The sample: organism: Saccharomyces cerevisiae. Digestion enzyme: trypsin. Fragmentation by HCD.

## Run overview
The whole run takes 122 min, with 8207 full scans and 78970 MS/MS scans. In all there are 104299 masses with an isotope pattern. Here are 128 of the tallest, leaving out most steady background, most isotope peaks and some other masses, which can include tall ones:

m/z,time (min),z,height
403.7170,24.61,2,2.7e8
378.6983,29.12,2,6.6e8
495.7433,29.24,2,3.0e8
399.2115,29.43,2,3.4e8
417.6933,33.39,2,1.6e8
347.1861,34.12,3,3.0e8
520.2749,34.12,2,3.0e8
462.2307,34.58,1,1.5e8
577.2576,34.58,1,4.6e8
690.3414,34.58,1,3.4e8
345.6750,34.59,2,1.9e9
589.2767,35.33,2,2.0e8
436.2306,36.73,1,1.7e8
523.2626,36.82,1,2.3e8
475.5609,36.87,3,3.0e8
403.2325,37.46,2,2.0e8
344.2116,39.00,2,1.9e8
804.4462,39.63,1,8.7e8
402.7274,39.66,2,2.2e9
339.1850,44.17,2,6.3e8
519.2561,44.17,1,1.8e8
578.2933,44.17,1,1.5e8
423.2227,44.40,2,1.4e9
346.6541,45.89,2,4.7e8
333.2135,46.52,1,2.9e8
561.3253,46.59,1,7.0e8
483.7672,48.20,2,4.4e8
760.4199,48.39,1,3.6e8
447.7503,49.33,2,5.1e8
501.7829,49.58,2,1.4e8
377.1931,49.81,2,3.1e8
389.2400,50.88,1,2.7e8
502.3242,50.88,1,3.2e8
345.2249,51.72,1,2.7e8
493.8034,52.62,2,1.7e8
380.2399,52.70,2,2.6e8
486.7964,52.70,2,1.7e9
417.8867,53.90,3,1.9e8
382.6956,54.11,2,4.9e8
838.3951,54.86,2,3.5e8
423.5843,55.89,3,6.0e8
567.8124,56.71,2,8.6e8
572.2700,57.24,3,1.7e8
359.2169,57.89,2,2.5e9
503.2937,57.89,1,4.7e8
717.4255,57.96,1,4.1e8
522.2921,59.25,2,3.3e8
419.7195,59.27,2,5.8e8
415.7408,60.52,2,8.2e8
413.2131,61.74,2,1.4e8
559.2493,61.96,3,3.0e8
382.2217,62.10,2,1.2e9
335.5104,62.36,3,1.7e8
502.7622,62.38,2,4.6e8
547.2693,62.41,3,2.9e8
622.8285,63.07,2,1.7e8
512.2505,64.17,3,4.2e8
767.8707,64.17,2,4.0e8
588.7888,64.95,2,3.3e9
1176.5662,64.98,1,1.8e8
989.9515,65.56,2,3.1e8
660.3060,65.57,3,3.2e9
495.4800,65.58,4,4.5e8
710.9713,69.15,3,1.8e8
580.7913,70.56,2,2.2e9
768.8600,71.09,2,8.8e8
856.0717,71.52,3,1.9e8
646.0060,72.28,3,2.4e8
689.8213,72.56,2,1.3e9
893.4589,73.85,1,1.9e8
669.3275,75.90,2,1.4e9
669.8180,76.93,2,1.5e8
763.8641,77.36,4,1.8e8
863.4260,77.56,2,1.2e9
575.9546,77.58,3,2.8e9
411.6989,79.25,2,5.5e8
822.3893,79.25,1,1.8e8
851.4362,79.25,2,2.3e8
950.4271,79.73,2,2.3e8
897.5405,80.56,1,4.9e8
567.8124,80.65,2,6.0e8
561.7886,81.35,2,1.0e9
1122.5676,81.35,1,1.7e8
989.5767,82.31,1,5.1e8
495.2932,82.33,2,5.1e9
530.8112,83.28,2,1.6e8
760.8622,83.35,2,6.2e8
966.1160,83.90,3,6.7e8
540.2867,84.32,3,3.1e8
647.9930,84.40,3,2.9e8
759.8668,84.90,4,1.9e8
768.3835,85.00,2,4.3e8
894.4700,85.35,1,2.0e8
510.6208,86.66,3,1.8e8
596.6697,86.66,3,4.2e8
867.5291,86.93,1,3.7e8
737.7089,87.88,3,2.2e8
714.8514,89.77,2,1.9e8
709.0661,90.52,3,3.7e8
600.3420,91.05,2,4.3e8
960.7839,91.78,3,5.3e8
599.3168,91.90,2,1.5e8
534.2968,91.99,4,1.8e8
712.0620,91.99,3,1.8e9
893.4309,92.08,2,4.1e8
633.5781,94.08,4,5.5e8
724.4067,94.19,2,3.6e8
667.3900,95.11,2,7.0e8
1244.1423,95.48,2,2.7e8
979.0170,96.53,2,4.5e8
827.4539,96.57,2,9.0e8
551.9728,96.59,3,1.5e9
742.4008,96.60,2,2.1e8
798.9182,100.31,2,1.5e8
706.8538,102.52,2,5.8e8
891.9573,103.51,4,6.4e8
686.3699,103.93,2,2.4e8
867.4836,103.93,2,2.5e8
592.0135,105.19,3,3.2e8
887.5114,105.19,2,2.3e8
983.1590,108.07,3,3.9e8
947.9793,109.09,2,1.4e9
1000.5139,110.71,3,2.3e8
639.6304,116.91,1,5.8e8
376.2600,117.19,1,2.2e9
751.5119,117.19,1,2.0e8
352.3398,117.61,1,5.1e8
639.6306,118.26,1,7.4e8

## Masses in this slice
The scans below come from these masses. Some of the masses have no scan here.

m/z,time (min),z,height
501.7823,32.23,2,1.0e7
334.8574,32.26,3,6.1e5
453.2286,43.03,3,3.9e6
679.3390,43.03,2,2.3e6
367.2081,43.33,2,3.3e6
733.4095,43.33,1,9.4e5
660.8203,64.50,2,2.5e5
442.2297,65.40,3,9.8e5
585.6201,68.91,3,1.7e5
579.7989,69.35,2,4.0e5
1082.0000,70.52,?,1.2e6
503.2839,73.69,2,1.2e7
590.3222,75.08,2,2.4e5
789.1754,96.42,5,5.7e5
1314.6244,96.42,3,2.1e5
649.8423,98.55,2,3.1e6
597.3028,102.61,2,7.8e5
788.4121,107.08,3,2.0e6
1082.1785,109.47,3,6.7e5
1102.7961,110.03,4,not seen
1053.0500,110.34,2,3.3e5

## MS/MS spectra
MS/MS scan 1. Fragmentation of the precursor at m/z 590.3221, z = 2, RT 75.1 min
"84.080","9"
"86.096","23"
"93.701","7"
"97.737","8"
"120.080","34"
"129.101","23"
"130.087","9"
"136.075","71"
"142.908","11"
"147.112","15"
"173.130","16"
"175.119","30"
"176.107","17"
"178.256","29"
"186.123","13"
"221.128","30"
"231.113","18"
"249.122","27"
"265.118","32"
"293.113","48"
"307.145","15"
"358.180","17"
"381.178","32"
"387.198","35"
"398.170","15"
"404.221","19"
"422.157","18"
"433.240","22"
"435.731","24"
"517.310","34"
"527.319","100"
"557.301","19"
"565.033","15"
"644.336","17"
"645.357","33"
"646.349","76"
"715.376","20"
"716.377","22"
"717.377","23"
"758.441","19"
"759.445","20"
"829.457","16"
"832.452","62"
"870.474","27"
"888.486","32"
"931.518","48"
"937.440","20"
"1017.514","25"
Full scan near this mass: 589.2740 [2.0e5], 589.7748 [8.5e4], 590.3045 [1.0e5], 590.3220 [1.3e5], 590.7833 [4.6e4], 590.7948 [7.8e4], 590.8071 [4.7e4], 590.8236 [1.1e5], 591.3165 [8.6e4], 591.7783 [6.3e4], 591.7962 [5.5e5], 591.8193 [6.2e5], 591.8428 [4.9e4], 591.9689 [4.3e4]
Marked peaks: y1 +K = 147.112; y5 = 433.240; y7 +NV = 646.349; y9 +SV = 832.452; y10 +V = 931.518; b2 +FT = 249.122; y1-18 = 129.101; y1-17 = 130.087; b2-18 = 231.113; a2 = 221.128; immonium K-17 = 84.080; immonium F = 120.080
Possible sequences:
1) FTVSVNVAAGSK (probable, 90%)

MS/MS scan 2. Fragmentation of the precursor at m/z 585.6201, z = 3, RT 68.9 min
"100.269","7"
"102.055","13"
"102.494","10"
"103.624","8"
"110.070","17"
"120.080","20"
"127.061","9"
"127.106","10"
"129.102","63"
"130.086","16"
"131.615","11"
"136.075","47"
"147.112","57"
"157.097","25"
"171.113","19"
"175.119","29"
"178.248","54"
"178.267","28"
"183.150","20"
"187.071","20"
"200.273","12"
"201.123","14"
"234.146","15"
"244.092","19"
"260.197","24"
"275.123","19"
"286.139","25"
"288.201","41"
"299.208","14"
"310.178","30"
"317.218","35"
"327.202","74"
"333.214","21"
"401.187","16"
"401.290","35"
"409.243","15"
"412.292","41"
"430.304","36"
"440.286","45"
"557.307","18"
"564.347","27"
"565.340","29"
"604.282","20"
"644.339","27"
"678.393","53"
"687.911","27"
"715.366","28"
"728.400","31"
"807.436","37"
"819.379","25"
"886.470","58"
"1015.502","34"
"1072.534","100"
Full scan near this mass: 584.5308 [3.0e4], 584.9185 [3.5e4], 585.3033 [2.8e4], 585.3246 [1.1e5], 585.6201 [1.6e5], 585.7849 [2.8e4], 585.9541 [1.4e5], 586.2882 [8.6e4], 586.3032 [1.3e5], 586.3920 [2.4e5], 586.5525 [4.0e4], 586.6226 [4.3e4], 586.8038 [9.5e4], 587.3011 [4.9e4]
Marked peaks: y1 +R = 175.119; y2 +L = 288.201; y3 +I = 401.290; y4 +Y = 564.347; y5 +N = 678.393; y6 +E = 807.436; b2 +HH = 275.123; b5 +TID = 604.282; b7 +TN = 819.379; b7-18^2 = 401.187; immonium E = 102.055; immonium H = 110.070; immonium Y = 136.075
Possible sequences:
1) HHTIDTNEENYILR (secure, 99%)

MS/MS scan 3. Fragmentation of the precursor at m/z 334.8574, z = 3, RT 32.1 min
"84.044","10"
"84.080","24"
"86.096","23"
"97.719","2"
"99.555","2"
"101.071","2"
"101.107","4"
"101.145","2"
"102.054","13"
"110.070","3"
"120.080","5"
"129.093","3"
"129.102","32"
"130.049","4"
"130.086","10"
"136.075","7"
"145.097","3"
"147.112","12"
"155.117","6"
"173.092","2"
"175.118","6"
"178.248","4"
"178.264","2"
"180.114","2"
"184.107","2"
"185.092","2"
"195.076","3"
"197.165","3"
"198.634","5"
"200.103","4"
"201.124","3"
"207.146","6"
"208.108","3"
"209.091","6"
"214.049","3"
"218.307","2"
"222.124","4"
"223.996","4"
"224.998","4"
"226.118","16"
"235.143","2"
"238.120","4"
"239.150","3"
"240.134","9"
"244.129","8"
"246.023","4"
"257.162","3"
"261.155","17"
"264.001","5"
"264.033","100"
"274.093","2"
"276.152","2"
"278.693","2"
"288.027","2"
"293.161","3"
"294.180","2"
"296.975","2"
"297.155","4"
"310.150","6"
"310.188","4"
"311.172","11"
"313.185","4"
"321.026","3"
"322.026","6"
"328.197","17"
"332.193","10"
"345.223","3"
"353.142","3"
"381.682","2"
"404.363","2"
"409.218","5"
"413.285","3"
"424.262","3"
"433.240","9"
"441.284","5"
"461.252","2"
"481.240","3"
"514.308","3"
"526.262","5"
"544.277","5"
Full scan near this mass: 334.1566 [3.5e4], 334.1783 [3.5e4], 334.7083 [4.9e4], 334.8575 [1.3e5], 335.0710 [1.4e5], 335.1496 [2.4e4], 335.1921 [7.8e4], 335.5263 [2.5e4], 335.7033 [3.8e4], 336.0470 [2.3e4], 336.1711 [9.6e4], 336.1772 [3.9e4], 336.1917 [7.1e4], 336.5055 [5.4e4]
Marked peaks: y1 +K = 147.112; y2 +N = 261.155; y3 +A = 332.193; y4 +T = 433.240; b2 +KQ = 257.162; b3 +A = 328.197; b4 +I = 441.284; y1-18 = 129.102; y1-17 = 130.086; y2-17 = 244.129; y5-18 = 544.277; b2-18 = 239.150; b2-17 = 240.134; b2-18^2 = 120.080; b3-18 = 310.188; b3-17 = 311.172; b4-17 = 424.262; a1 = 101.107; a4 = 413.285; QAI internal = 313.185; immonium E-18 = 84.044; immonium K-17 = 84.080; immonium L/I = 86.096; immonium Q = 101.071; immonium E = 102.054
Possible sequences:
1) KQAIETANK (secure, 99%)

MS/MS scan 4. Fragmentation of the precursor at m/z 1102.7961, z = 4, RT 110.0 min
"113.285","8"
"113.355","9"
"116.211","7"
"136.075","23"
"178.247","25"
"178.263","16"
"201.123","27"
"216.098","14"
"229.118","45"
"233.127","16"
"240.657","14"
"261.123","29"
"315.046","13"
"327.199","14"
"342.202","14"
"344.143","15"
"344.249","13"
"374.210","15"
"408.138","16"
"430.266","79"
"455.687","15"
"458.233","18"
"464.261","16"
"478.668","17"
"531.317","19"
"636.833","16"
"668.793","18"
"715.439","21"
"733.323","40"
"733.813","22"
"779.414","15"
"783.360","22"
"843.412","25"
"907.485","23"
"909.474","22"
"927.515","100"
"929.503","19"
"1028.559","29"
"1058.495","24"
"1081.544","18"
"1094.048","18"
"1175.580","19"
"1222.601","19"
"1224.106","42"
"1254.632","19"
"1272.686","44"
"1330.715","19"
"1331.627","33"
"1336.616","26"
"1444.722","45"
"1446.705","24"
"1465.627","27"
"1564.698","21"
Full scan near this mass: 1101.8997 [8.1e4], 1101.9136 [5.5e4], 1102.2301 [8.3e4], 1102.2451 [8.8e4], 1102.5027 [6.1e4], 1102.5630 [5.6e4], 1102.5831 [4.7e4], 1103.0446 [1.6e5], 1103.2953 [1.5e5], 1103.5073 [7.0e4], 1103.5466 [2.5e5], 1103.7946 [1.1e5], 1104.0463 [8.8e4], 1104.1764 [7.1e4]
Marked peaks: y4 = 430.266; y5 +T = 531.317; y7 +LA = 715.439; y9 +PD = 927.515; y9^2 = 464.261; y10 +T = 1028.559; y12 +PF = 1272.686; y12^2 = 636.833; y14 +N[+0.9840]G = 1444.722; y15^2 +I = 779.414; y17^2 +PY = 909.474; b2 +DL = 229.118; b3 +L = 342.202; b10 = 1058.495; b12 +YD = 1336.616; b12^2 = 668.793; b13 +E = 1465.627; b13^2 = 733.323; b14 +V = 1564.698; b22-18^2 = 1222.601; a2 = 201.123; NT internal = 216.098; PY-28 internal = 233.127; PY internal = 261.123; DEV internal = 344.143; PYI internal = 374.210; EYD internal = 408.138; immonium Y = 136.075
Possible sequences:
1) DLLSADKDAEYDEVVEIDLNTLEPYIN[+0.9840]GPFTPDLATPVSK (favoured, 80%)

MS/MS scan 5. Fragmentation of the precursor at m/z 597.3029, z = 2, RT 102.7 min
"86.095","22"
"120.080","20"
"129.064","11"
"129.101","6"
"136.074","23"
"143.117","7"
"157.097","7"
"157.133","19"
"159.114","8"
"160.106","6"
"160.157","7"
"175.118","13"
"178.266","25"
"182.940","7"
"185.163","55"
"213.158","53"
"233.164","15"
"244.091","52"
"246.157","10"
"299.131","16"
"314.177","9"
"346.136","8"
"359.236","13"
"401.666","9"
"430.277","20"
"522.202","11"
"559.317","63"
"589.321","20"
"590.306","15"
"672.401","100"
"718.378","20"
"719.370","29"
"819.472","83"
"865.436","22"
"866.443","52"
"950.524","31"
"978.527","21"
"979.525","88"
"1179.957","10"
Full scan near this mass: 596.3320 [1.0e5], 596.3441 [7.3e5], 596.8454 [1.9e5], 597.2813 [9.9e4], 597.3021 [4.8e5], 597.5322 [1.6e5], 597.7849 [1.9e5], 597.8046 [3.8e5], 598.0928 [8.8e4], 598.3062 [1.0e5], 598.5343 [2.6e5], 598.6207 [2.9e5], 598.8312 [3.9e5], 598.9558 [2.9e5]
Marked peaks: y1 +R = 175.118; y2 +A = 246.157; y3 +L = 359.236; y4 +A = 430.277; y5 +E = 559.317; y6 +I = 672.401; y7 +F = 819.472; y8 +M = 950.524; b2 +GA = 129.064; b3 +D = 244.091; b5 +MF = 522.202; immonium L/I = 86.095; immonium F = 120.080
Possible sequences:
1) GADMFIEALAR (secure, 99%)

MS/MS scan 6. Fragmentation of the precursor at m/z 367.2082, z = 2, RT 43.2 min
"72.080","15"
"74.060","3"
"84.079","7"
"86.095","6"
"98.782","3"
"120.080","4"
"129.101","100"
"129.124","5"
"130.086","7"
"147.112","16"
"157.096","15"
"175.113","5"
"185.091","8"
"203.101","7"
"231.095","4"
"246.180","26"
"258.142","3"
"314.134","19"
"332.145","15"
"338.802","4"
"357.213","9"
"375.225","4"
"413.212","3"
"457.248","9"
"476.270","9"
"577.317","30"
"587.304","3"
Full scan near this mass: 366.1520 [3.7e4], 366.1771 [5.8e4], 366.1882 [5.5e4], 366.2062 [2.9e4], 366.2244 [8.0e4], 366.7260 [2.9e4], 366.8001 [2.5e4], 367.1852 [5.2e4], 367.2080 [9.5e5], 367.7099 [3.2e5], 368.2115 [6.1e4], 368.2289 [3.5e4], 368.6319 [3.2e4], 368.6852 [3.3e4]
Marked peaks: y1 +K = 147.112; y2 +V = 246.180; y3 +E = 375.225; y4 +T = 476.270; y5 +T = 577.317; b2 +GV = 157.096; b3 +T = 258.142; b6 +TEV = 587.304; y1-17 = 130.086; y3-18 = 357.213; a2 = 129.101; TT-18 internal = 185.091; TT internal = 203.101; TE internal = 231.095; TTE-18 internal = 314.134; TTE internal = 332.145; immonium V = 72.080; immonium T = 74.060; immonium K-17 = 84.079
Possible sequences:
1) GVTTEVK (secure, 99%)

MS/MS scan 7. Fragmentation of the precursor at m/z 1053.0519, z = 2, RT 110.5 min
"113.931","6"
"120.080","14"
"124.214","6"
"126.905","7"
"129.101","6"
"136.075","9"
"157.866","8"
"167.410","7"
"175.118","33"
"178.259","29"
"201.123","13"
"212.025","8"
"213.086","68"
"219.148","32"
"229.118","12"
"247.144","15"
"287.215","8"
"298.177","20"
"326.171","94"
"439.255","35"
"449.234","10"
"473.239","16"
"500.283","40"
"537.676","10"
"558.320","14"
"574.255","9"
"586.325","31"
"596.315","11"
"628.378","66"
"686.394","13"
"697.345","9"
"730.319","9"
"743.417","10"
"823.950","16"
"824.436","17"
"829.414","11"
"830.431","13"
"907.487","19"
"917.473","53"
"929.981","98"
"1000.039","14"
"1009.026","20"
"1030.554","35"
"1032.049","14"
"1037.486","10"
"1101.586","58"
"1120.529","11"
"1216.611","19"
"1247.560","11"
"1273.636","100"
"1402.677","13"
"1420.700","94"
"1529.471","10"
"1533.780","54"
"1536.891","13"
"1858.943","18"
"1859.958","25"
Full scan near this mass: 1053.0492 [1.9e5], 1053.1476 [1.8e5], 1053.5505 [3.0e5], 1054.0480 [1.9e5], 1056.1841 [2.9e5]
Marked peaks: y1 +R = 175.118; y4 +PID = 500.283; y5 +K = 628.378; y6 +D = 743.417; y7 +S = 830.431; y8 +S = 917.473; y9 +I = 1030.554; y10 +A = 1101.586; y11 +D = 1216.611; y12 +G = 1273.636; y13 +F = 1420.700; y14 +L = 1533.780; y15^2 +I = 823.950; y17 +PD = 1858.943; y17^2 = 929.981; b2 +FV = 247.144; y13-18 = 1402.677; a2 = 219.148; IS internal = 201.123; PD internal = 213.086; DI internal = 229.118; PDI internal = 326.171; PDIL internal = 439.255; PDILF internal = 586.325; immonium F = 120.080; y17+i = 1859.958
Possible sequences:
1) FVPDILFGDAISSDKPIDR (secure, 99%)

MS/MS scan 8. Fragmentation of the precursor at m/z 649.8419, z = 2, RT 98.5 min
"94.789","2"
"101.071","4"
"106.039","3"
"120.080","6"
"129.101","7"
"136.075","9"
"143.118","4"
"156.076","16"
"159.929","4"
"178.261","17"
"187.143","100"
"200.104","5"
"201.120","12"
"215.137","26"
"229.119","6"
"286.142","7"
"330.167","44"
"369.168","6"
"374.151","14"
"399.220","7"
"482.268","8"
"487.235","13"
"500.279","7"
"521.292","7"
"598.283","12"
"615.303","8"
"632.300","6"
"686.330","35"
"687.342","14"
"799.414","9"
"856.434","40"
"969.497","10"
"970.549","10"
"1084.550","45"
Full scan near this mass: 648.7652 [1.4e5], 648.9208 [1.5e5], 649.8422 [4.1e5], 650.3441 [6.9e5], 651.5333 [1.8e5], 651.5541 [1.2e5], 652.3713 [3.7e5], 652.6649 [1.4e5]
Marked peaks: y1 +H = 156.076; y3 +SM = 374.151; y4 +L = 487.235; y6 +AQ = 686.330; y7 +I = 799.414; y8 +G = 856.434; y10 +DL = 1084.550; b2 +TI = 215.137; b3 +D = 330.167; a2 = 187.143; AQ internal = 200.104; ID internal = 229.119; DLG internal = 286.142; immonium Q = 101.071
Possible sequences:
1) TIDLGIAQLSMH (secure, 99%)

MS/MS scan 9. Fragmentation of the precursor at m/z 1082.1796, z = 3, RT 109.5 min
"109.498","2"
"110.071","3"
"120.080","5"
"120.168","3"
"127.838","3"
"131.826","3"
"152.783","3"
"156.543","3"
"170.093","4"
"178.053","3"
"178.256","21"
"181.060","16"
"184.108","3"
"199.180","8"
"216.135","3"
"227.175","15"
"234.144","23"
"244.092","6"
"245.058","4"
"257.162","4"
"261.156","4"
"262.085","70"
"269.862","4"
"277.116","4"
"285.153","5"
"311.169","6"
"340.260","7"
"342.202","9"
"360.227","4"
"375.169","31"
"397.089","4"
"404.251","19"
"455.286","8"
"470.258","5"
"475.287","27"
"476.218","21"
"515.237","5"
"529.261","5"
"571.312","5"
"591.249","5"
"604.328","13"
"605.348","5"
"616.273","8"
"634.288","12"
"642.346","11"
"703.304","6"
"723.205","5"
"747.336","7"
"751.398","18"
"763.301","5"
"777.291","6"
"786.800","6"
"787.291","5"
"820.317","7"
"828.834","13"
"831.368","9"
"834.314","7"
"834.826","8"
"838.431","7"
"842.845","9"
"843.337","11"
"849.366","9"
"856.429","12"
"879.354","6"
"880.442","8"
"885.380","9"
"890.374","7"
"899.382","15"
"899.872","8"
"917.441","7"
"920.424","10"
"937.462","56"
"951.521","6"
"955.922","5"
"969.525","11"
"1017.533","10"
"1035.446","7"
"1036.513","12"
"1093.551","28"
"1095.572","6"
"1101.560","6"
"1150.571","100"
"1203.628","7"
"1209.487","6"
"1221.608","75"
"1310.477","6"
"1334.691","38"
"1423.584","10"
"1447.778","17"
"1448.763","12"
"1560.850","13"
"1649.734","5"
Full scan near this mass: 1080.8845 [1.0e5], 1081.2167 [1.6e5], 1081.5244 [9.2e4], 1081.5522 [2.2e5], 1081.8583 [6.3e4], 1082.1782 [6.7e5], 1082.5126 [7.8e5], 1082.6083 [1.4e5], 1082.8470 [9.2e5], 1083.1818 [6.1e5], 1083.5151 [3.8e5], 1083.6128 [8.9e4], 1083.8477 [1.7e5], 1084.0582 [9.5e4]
Marked peaks: nothing assigned
Possible sequences: no peptide assigned

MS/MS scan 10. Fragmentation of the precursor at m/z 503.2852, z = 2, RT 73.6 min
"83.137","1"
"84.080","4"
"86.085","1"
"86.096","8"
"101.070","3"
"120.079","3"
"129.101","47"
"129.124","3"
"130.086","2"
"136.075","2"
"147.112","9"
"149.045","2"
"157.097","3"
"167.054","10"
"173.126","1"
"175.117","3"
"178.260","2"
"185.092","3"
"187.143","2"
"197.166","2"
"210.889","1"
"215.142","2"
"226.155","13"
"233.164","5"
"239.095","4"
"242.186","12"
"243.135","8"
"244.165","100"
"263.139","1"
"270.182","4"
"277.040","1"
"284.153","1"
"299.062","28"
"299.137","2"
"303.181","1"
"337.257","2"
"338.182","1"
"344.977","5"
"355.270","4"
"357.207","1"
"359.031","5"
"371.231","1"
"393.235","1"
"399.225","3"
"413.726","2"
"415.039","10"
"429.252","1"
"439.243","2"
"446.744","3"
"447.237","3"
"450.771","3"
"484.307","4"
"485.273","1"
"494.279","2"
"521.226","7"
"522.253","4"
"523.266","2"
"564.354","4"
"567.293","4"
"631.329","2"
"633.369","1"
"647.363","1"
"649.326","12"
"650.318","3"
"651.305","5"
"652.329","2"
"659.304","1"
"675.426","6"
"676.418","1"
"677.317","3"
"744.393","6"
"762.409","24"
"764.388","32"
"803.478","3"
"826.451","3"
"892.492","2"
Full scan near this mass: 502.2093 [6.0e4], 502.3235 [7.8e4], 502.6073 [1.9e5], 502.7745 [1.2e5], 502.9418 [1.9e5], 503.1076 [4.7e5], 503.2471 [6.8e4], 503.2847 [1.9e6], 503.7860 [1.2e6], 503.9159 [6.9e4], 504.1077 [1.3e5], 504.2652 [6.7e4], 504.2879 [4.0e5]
Marked peaks: y1 +K = 147.112; y2 +P = 244.165; y4 +YD = 522.253; y5 +E = 651.305; y6 +L = 764.388; y7 +K = 892.492; y7^2 = 446.744; b2 +LK = 242.186; b3 +L = 355.270; b4 +E = 484.307; b5 +Y = 647.363; b6 +D = 762.409; y1-18 = 129.101; y1-17 = 130.086; y2-18 = 226.155; b3-18 = 337.257; b6-18 = 744.393; precursor-18^2 = 494.279; LE internal = 243.135; KLE internal = 371.231; LEYD internal = 521.226; immonium K-17 = 84.080; immonium L/I = 86.096; immonium Y = 136.075
Possible sequences:
1) LKLEYDPK (secure, 99%)

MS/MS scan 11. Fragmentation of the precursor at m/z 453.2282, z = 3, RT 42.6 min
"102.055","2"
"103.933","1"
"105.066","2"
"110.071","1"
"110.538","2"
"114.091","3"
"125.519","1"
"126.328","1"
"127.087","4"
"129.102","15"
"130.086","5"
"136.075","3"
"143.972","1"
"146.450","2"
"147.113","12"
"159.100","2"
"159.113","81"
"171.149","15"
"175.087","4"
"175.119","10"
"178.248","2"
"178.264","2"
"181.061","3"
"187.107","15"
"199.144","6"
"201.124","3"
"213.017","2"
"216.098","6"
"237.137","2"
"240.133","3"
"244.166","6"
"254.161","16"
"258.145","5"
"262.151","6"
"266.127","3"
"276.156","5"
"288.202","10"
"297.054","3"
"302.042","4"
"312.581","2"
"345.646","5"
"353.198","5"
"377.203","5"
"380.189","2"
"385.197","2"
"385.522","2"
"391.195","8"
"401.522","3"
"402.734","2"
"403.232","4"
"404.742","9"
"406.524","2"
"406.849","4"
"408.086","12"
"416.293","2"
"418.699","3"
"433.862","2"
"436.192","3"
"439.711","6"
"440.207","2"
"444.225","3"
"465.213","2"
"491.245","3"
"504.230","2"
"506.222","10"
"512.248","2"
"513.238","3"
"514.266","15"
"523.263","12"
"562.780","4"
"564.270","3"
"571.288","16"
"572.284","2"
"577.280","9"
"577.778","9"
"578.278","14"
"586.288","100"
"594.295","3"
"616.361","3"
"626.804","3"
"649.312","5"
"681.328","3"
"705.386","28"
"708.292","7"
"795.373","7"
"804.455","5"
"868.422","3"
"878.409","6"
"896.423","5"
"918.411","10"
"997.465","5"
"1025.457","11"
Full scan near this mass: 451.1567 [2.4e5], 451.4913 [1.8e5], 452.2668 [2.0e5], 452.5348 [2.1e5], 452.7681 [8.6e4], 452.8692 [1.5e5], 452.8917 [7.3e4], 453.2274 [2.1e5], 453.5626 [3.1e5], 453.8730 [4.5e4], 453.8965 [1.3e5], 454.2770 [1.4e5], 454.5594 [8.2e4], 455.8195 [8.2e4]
Marked peaks: y1 +K = 147.113; y2 +E = 276.156; y3 +T = 377.203; y4 +N = 491.245; y5 +S = 578.278; y6 +A = 649.312; y9 +PGD = 918.411; y11^2 +PR = 586.288; y11^3 = 391.195; b2 +SV = 187.107; y1-18 = 129.102; y1-17 = 130.086; y2-18 = 258.145; y11-18^2 = 577.280; y11-17^2 = 577.778; a2 = 159.113; NT internal = 216.098; PR internal = 254.161; PRPGD internal = 523.263; PRPGDA internal = 594.295; immonium E = 102.055
Possible sequences:
1) SVPRPGDASNTEK (secure, 99%)

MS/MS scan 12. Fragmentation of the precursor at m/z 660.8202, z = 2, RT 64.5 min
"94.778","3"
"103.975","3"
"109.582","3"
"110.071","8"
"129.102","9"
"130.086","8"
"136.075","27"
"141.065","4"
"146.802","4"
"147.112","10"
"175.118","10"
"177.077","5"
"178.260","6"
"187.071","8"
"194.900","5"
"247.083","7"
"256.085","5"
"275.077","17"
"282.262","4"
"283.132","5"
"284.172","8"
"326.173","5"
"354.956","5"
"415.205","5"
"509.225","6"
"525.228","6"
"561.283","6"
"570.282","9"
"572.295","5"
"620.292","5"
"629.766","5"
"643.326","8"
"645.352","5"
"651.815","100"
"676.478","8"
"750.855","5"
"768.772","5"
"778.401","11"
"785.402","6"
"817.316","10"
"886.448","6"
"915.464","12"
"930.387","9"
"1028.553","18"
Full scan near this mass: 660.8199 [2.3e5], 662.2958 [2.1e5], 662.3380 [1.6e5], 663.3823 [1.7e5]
Marked peaks: nothing assigned
Possible sequences: unassigned

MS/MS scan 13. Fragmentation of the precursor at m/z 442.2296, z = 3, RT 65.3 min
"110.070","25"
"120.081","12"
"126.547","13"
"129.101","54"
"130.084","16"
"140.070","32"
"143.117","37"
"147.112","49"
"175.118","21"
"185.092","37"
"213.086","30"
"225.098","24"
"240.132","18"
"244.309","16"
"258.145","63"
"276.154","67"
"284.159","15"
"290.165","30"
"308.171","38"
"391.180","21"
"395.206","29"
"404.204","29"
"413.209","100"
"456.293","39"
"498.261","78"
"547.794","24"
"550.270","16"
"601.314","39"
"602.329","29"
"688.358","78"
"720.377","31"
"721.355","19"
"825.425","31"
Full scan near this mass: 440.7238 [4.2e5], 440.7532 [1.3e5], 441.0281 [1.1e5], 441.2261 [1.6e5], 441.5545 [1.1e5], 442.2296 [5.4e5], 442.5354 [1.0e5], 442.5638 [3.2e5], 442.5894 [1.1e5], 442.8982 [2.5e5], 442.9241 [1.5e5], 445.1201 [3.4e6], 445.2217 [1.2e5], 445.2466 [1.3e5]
Marked peaks: y1 +K = 147.112; y2 +E = 276.154; y3 +D = 391.180; y5 +PI = 601.314; y6 +S = 688.358; y7^2 +H = 413.209; y9^2 +GI = 498.261; y10^2 +V = 547.794; y1-18 = 129.101; y1-17 = 130.084; y2-18 = 258.145; y7-18^2 = 404.204; b2-18 = 213.086; SP internal = 185.092; HS internal = 225.098; GIH internal = 308.171; GIHS internal = 395.206; immonium H = 110.070
Possible sequences:
1) ETVGIHSPIDEK (secure, 99%)

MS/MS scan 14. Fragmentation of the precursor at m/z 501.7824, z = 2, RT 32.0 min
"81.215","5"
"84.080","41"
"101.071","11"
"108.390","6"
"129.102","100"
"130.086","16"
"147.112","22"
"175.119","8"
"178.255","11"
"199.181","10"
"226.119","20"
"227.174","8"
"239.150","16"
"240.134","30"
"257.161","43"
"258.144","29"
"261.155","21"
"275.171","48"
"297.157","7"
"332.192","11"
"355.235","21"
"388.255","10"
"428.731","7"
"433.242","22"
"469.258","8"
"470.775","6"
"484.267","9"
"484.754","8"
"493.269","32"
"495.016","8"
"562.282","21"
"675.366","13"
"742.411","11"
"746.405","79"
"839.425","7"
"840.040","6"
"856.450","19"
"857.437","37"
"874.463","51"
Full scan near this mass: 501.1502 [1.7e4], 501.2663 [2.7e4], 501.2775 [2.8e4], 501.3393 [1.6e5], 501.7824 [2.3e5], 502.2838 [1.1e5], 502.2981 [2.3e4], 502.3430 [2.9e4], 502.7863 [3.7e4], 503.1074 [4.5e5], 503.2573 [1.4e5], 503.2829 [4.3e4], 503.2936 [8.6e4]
The same neutral mass as scan 3, at another charge and at about the same time. The peaks in common include scan 3's b2, y1, y2, y3 and y4.
Marked peaks: y1 +K = 147.112; y2 +N = 261.155; y3 +A = 332.192; y4 +T = 433.242; y5 +E = 562.282; y6 +I = 675.366; y7 +A = 746.405; y8 +Q = 874.463; b2 +KQ = 257.161; b7 = 742.411; b8 +N = 856.450; b8^2 = 428.731; y1-18 = 129.102; y1-17 = 130.086; y8-17 = 857.437; b2-18 = 239.150; b2-17 = 240.134; b8-17 = 839.425; precursor-17^2 = 493.269; immonium K-17 = 84.080; immonium Q = 101.071
Possible sequences:
1) KQAIETANK (secure, 99%)

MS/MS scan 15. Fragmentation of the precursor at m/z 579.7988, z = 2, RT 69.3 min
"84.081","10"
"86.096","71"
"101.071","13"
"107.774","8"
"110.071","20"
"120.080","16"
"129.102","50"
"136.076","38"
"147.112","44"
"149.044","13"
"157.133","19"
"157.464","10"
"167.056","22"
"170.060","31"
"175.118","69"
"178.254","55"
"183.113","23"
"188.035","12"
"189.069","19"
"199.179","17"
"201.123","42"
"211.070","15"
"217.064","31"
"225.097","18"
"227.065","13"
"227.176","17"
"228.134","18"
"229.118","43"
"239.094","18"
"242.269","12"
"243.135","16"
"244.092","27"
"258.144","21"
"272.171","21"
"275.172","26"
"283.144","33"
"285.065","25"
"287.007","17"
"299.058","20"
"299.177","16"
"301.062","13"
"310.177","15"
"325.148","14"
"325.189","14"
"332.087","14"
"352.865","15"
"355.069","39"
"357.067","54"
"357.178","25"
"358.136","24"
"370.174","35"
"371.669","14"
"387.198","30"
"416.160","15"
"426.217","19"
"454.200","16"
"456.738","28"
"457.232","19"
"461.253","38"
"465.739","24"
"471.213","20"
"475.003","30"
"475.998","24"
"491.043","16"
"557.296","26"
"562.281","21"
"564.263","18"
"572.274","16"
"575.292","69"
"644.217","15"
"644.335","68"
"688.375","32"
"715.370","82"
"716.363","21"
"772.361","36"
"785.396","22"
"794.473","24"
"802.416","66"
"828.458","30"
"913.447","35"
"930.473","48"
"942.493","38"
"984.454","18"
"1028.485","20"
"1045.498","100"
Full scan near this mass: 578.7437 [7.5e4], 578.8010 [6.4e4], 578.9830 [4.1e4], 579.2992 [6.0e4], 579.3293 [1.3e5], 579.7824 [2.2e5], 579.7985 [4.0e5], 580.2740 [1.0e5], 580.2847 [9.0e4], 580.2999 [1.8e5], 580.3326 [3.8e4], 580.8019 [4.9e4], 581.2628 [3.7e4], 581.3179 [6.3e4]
Marked peaks: y1 +K = 147.112; y2 +Q = 275.172; y3 +W = 461.253; y4 +N = 575.292; y5 +L = 688.375; y6 +N = 802.416; y7 +Q = 930.473; y7^2 = 465.739; y8 +D = 1045.498; b2 +ID = 229.118; b3 +Q = 357.178; b4 +N = 471.213; y1-18 = 129.102; y2-17 = 258.144; y6-17 = 785.396; y7-17 = 913.447; y7-17^2 = 457.232; y8-17 = 1028.485; b4-17 = 454.200; a2 = 201.123; DQN internal = 358.136; immonium K-17 = 84.081; immonium L/I = 86.096; immonium Q = 101.071
Possible sequences:
1) IDQNLNWQK (secure, 99%)

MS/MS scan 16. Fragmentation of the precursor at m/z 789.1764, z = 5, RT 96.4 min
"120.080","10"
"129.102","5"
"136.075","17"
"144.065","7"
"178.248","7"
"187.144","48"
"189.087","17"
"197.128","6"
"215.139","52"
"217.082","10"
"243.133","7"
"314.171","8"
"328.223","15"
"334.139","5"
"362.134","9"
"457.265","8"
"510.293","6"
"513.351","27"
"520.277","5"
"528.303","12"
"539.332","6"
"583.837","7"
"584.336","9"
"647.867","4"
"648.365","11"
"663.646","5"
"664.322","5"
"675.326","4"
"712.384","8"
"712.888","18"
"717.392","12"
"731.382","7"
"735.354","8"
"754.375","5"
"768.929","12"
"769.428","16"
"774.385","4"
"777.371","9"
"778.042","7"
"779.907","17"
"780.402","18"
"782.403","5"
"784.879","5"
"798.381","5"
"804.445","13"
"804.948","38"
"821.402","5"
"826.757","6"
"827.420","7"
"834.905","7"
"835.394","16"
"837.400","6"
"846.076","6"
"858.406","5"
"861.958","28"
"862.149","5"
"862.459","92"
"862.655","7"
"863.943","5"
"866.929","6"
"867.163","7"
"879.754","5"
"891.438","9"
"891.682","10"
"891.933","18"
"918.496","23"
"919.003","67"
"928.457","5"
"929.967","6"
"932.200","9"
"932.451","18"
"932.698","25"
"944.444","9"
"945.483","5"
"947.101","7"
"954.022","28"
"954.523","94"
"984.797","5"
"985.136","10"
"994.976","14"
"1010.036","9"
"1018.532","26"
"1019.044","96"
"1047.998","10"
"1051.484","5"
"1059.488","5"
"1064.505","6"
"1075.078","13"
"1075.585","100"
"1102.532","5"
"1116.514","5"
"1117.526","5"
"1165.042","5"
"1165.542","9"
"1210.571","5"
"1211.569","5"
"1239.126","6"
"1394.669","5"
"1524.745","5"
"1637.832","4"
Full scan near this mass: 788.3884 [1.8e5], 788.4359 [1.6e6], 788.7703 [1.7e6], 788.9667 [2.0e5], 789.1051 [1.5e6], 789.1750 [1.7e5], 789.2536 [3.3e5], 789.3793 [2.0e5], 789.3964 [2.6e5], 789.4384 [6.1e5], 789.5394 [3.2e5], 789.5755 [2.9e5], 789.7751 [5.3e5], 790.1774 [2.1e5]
Marked peaks: y7 = 835.394; y9 +SH = 1059.488; y10 +G = 1116.514; y16^2 = 858.406; y18^2 +GD = 944.444; y19^2 +T = 994.976; y19^3 = 663.646; y22^3 +ETL = 778.042; y24^3 +GF = 846.076; y25^3 +T = 879.754; y27^3 +SD = 947.101; y28^3 +L = 984.797; b2 +DT = 217.082; y1-18 = 129.102; b3-18 = 362.134; b19-17^2 = 1047.998; a2 = 189.087; immonium F = 120.080; immonium Y = 136.075; y28^3+i = 985.136; y10+i = 1117.526
Possible sequences:
1) DTYVQFHVLSDTGFETLTGDKAAELSGSHPDYNQAK (probable, 90%)

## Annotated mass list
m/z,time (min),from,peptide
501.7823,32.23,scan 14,KQAIETANK
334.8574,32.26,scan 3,KQAIETANK
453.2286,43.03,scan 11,SVPRPGDASNTEK
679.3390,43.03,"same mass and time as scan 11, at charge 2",SVPRPGDASNTEK
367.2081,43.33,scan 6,GVTTEVK
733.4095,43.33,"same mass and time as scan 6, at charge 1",GVTTEVK
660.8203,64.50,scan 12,no label
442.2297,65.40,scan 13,ETVGIHSPIDEK
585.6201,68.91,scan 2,HHTIDTNEENYILR
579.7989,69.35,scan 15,IDQNLNWQK
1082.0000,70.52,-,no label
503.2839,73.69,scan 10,LKLEYDPK
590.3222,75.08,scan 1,FTVSVNVAAGSK
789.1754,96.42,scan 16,DTYVQFHVLSDTGFETLTGDKAAELSGSHPDYNQAK
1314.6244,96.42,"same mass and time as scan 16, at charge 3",DTYVQFHVLSDTGFETLTGDKAAELSGSHPDYNQAK
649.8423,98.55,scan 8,TIDLGIAQLSMH
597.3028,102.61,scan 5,GADMFIEALAR
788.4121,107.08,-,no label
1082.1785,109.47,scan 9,no label
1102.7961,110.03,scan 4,DLLSADKDAEYDEVVEIDLNTLEPYIN[+0.9840]GPFTPDLATPVSK (uncertain)
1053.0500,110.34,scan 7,FVPDILFGDAISSDKPIDR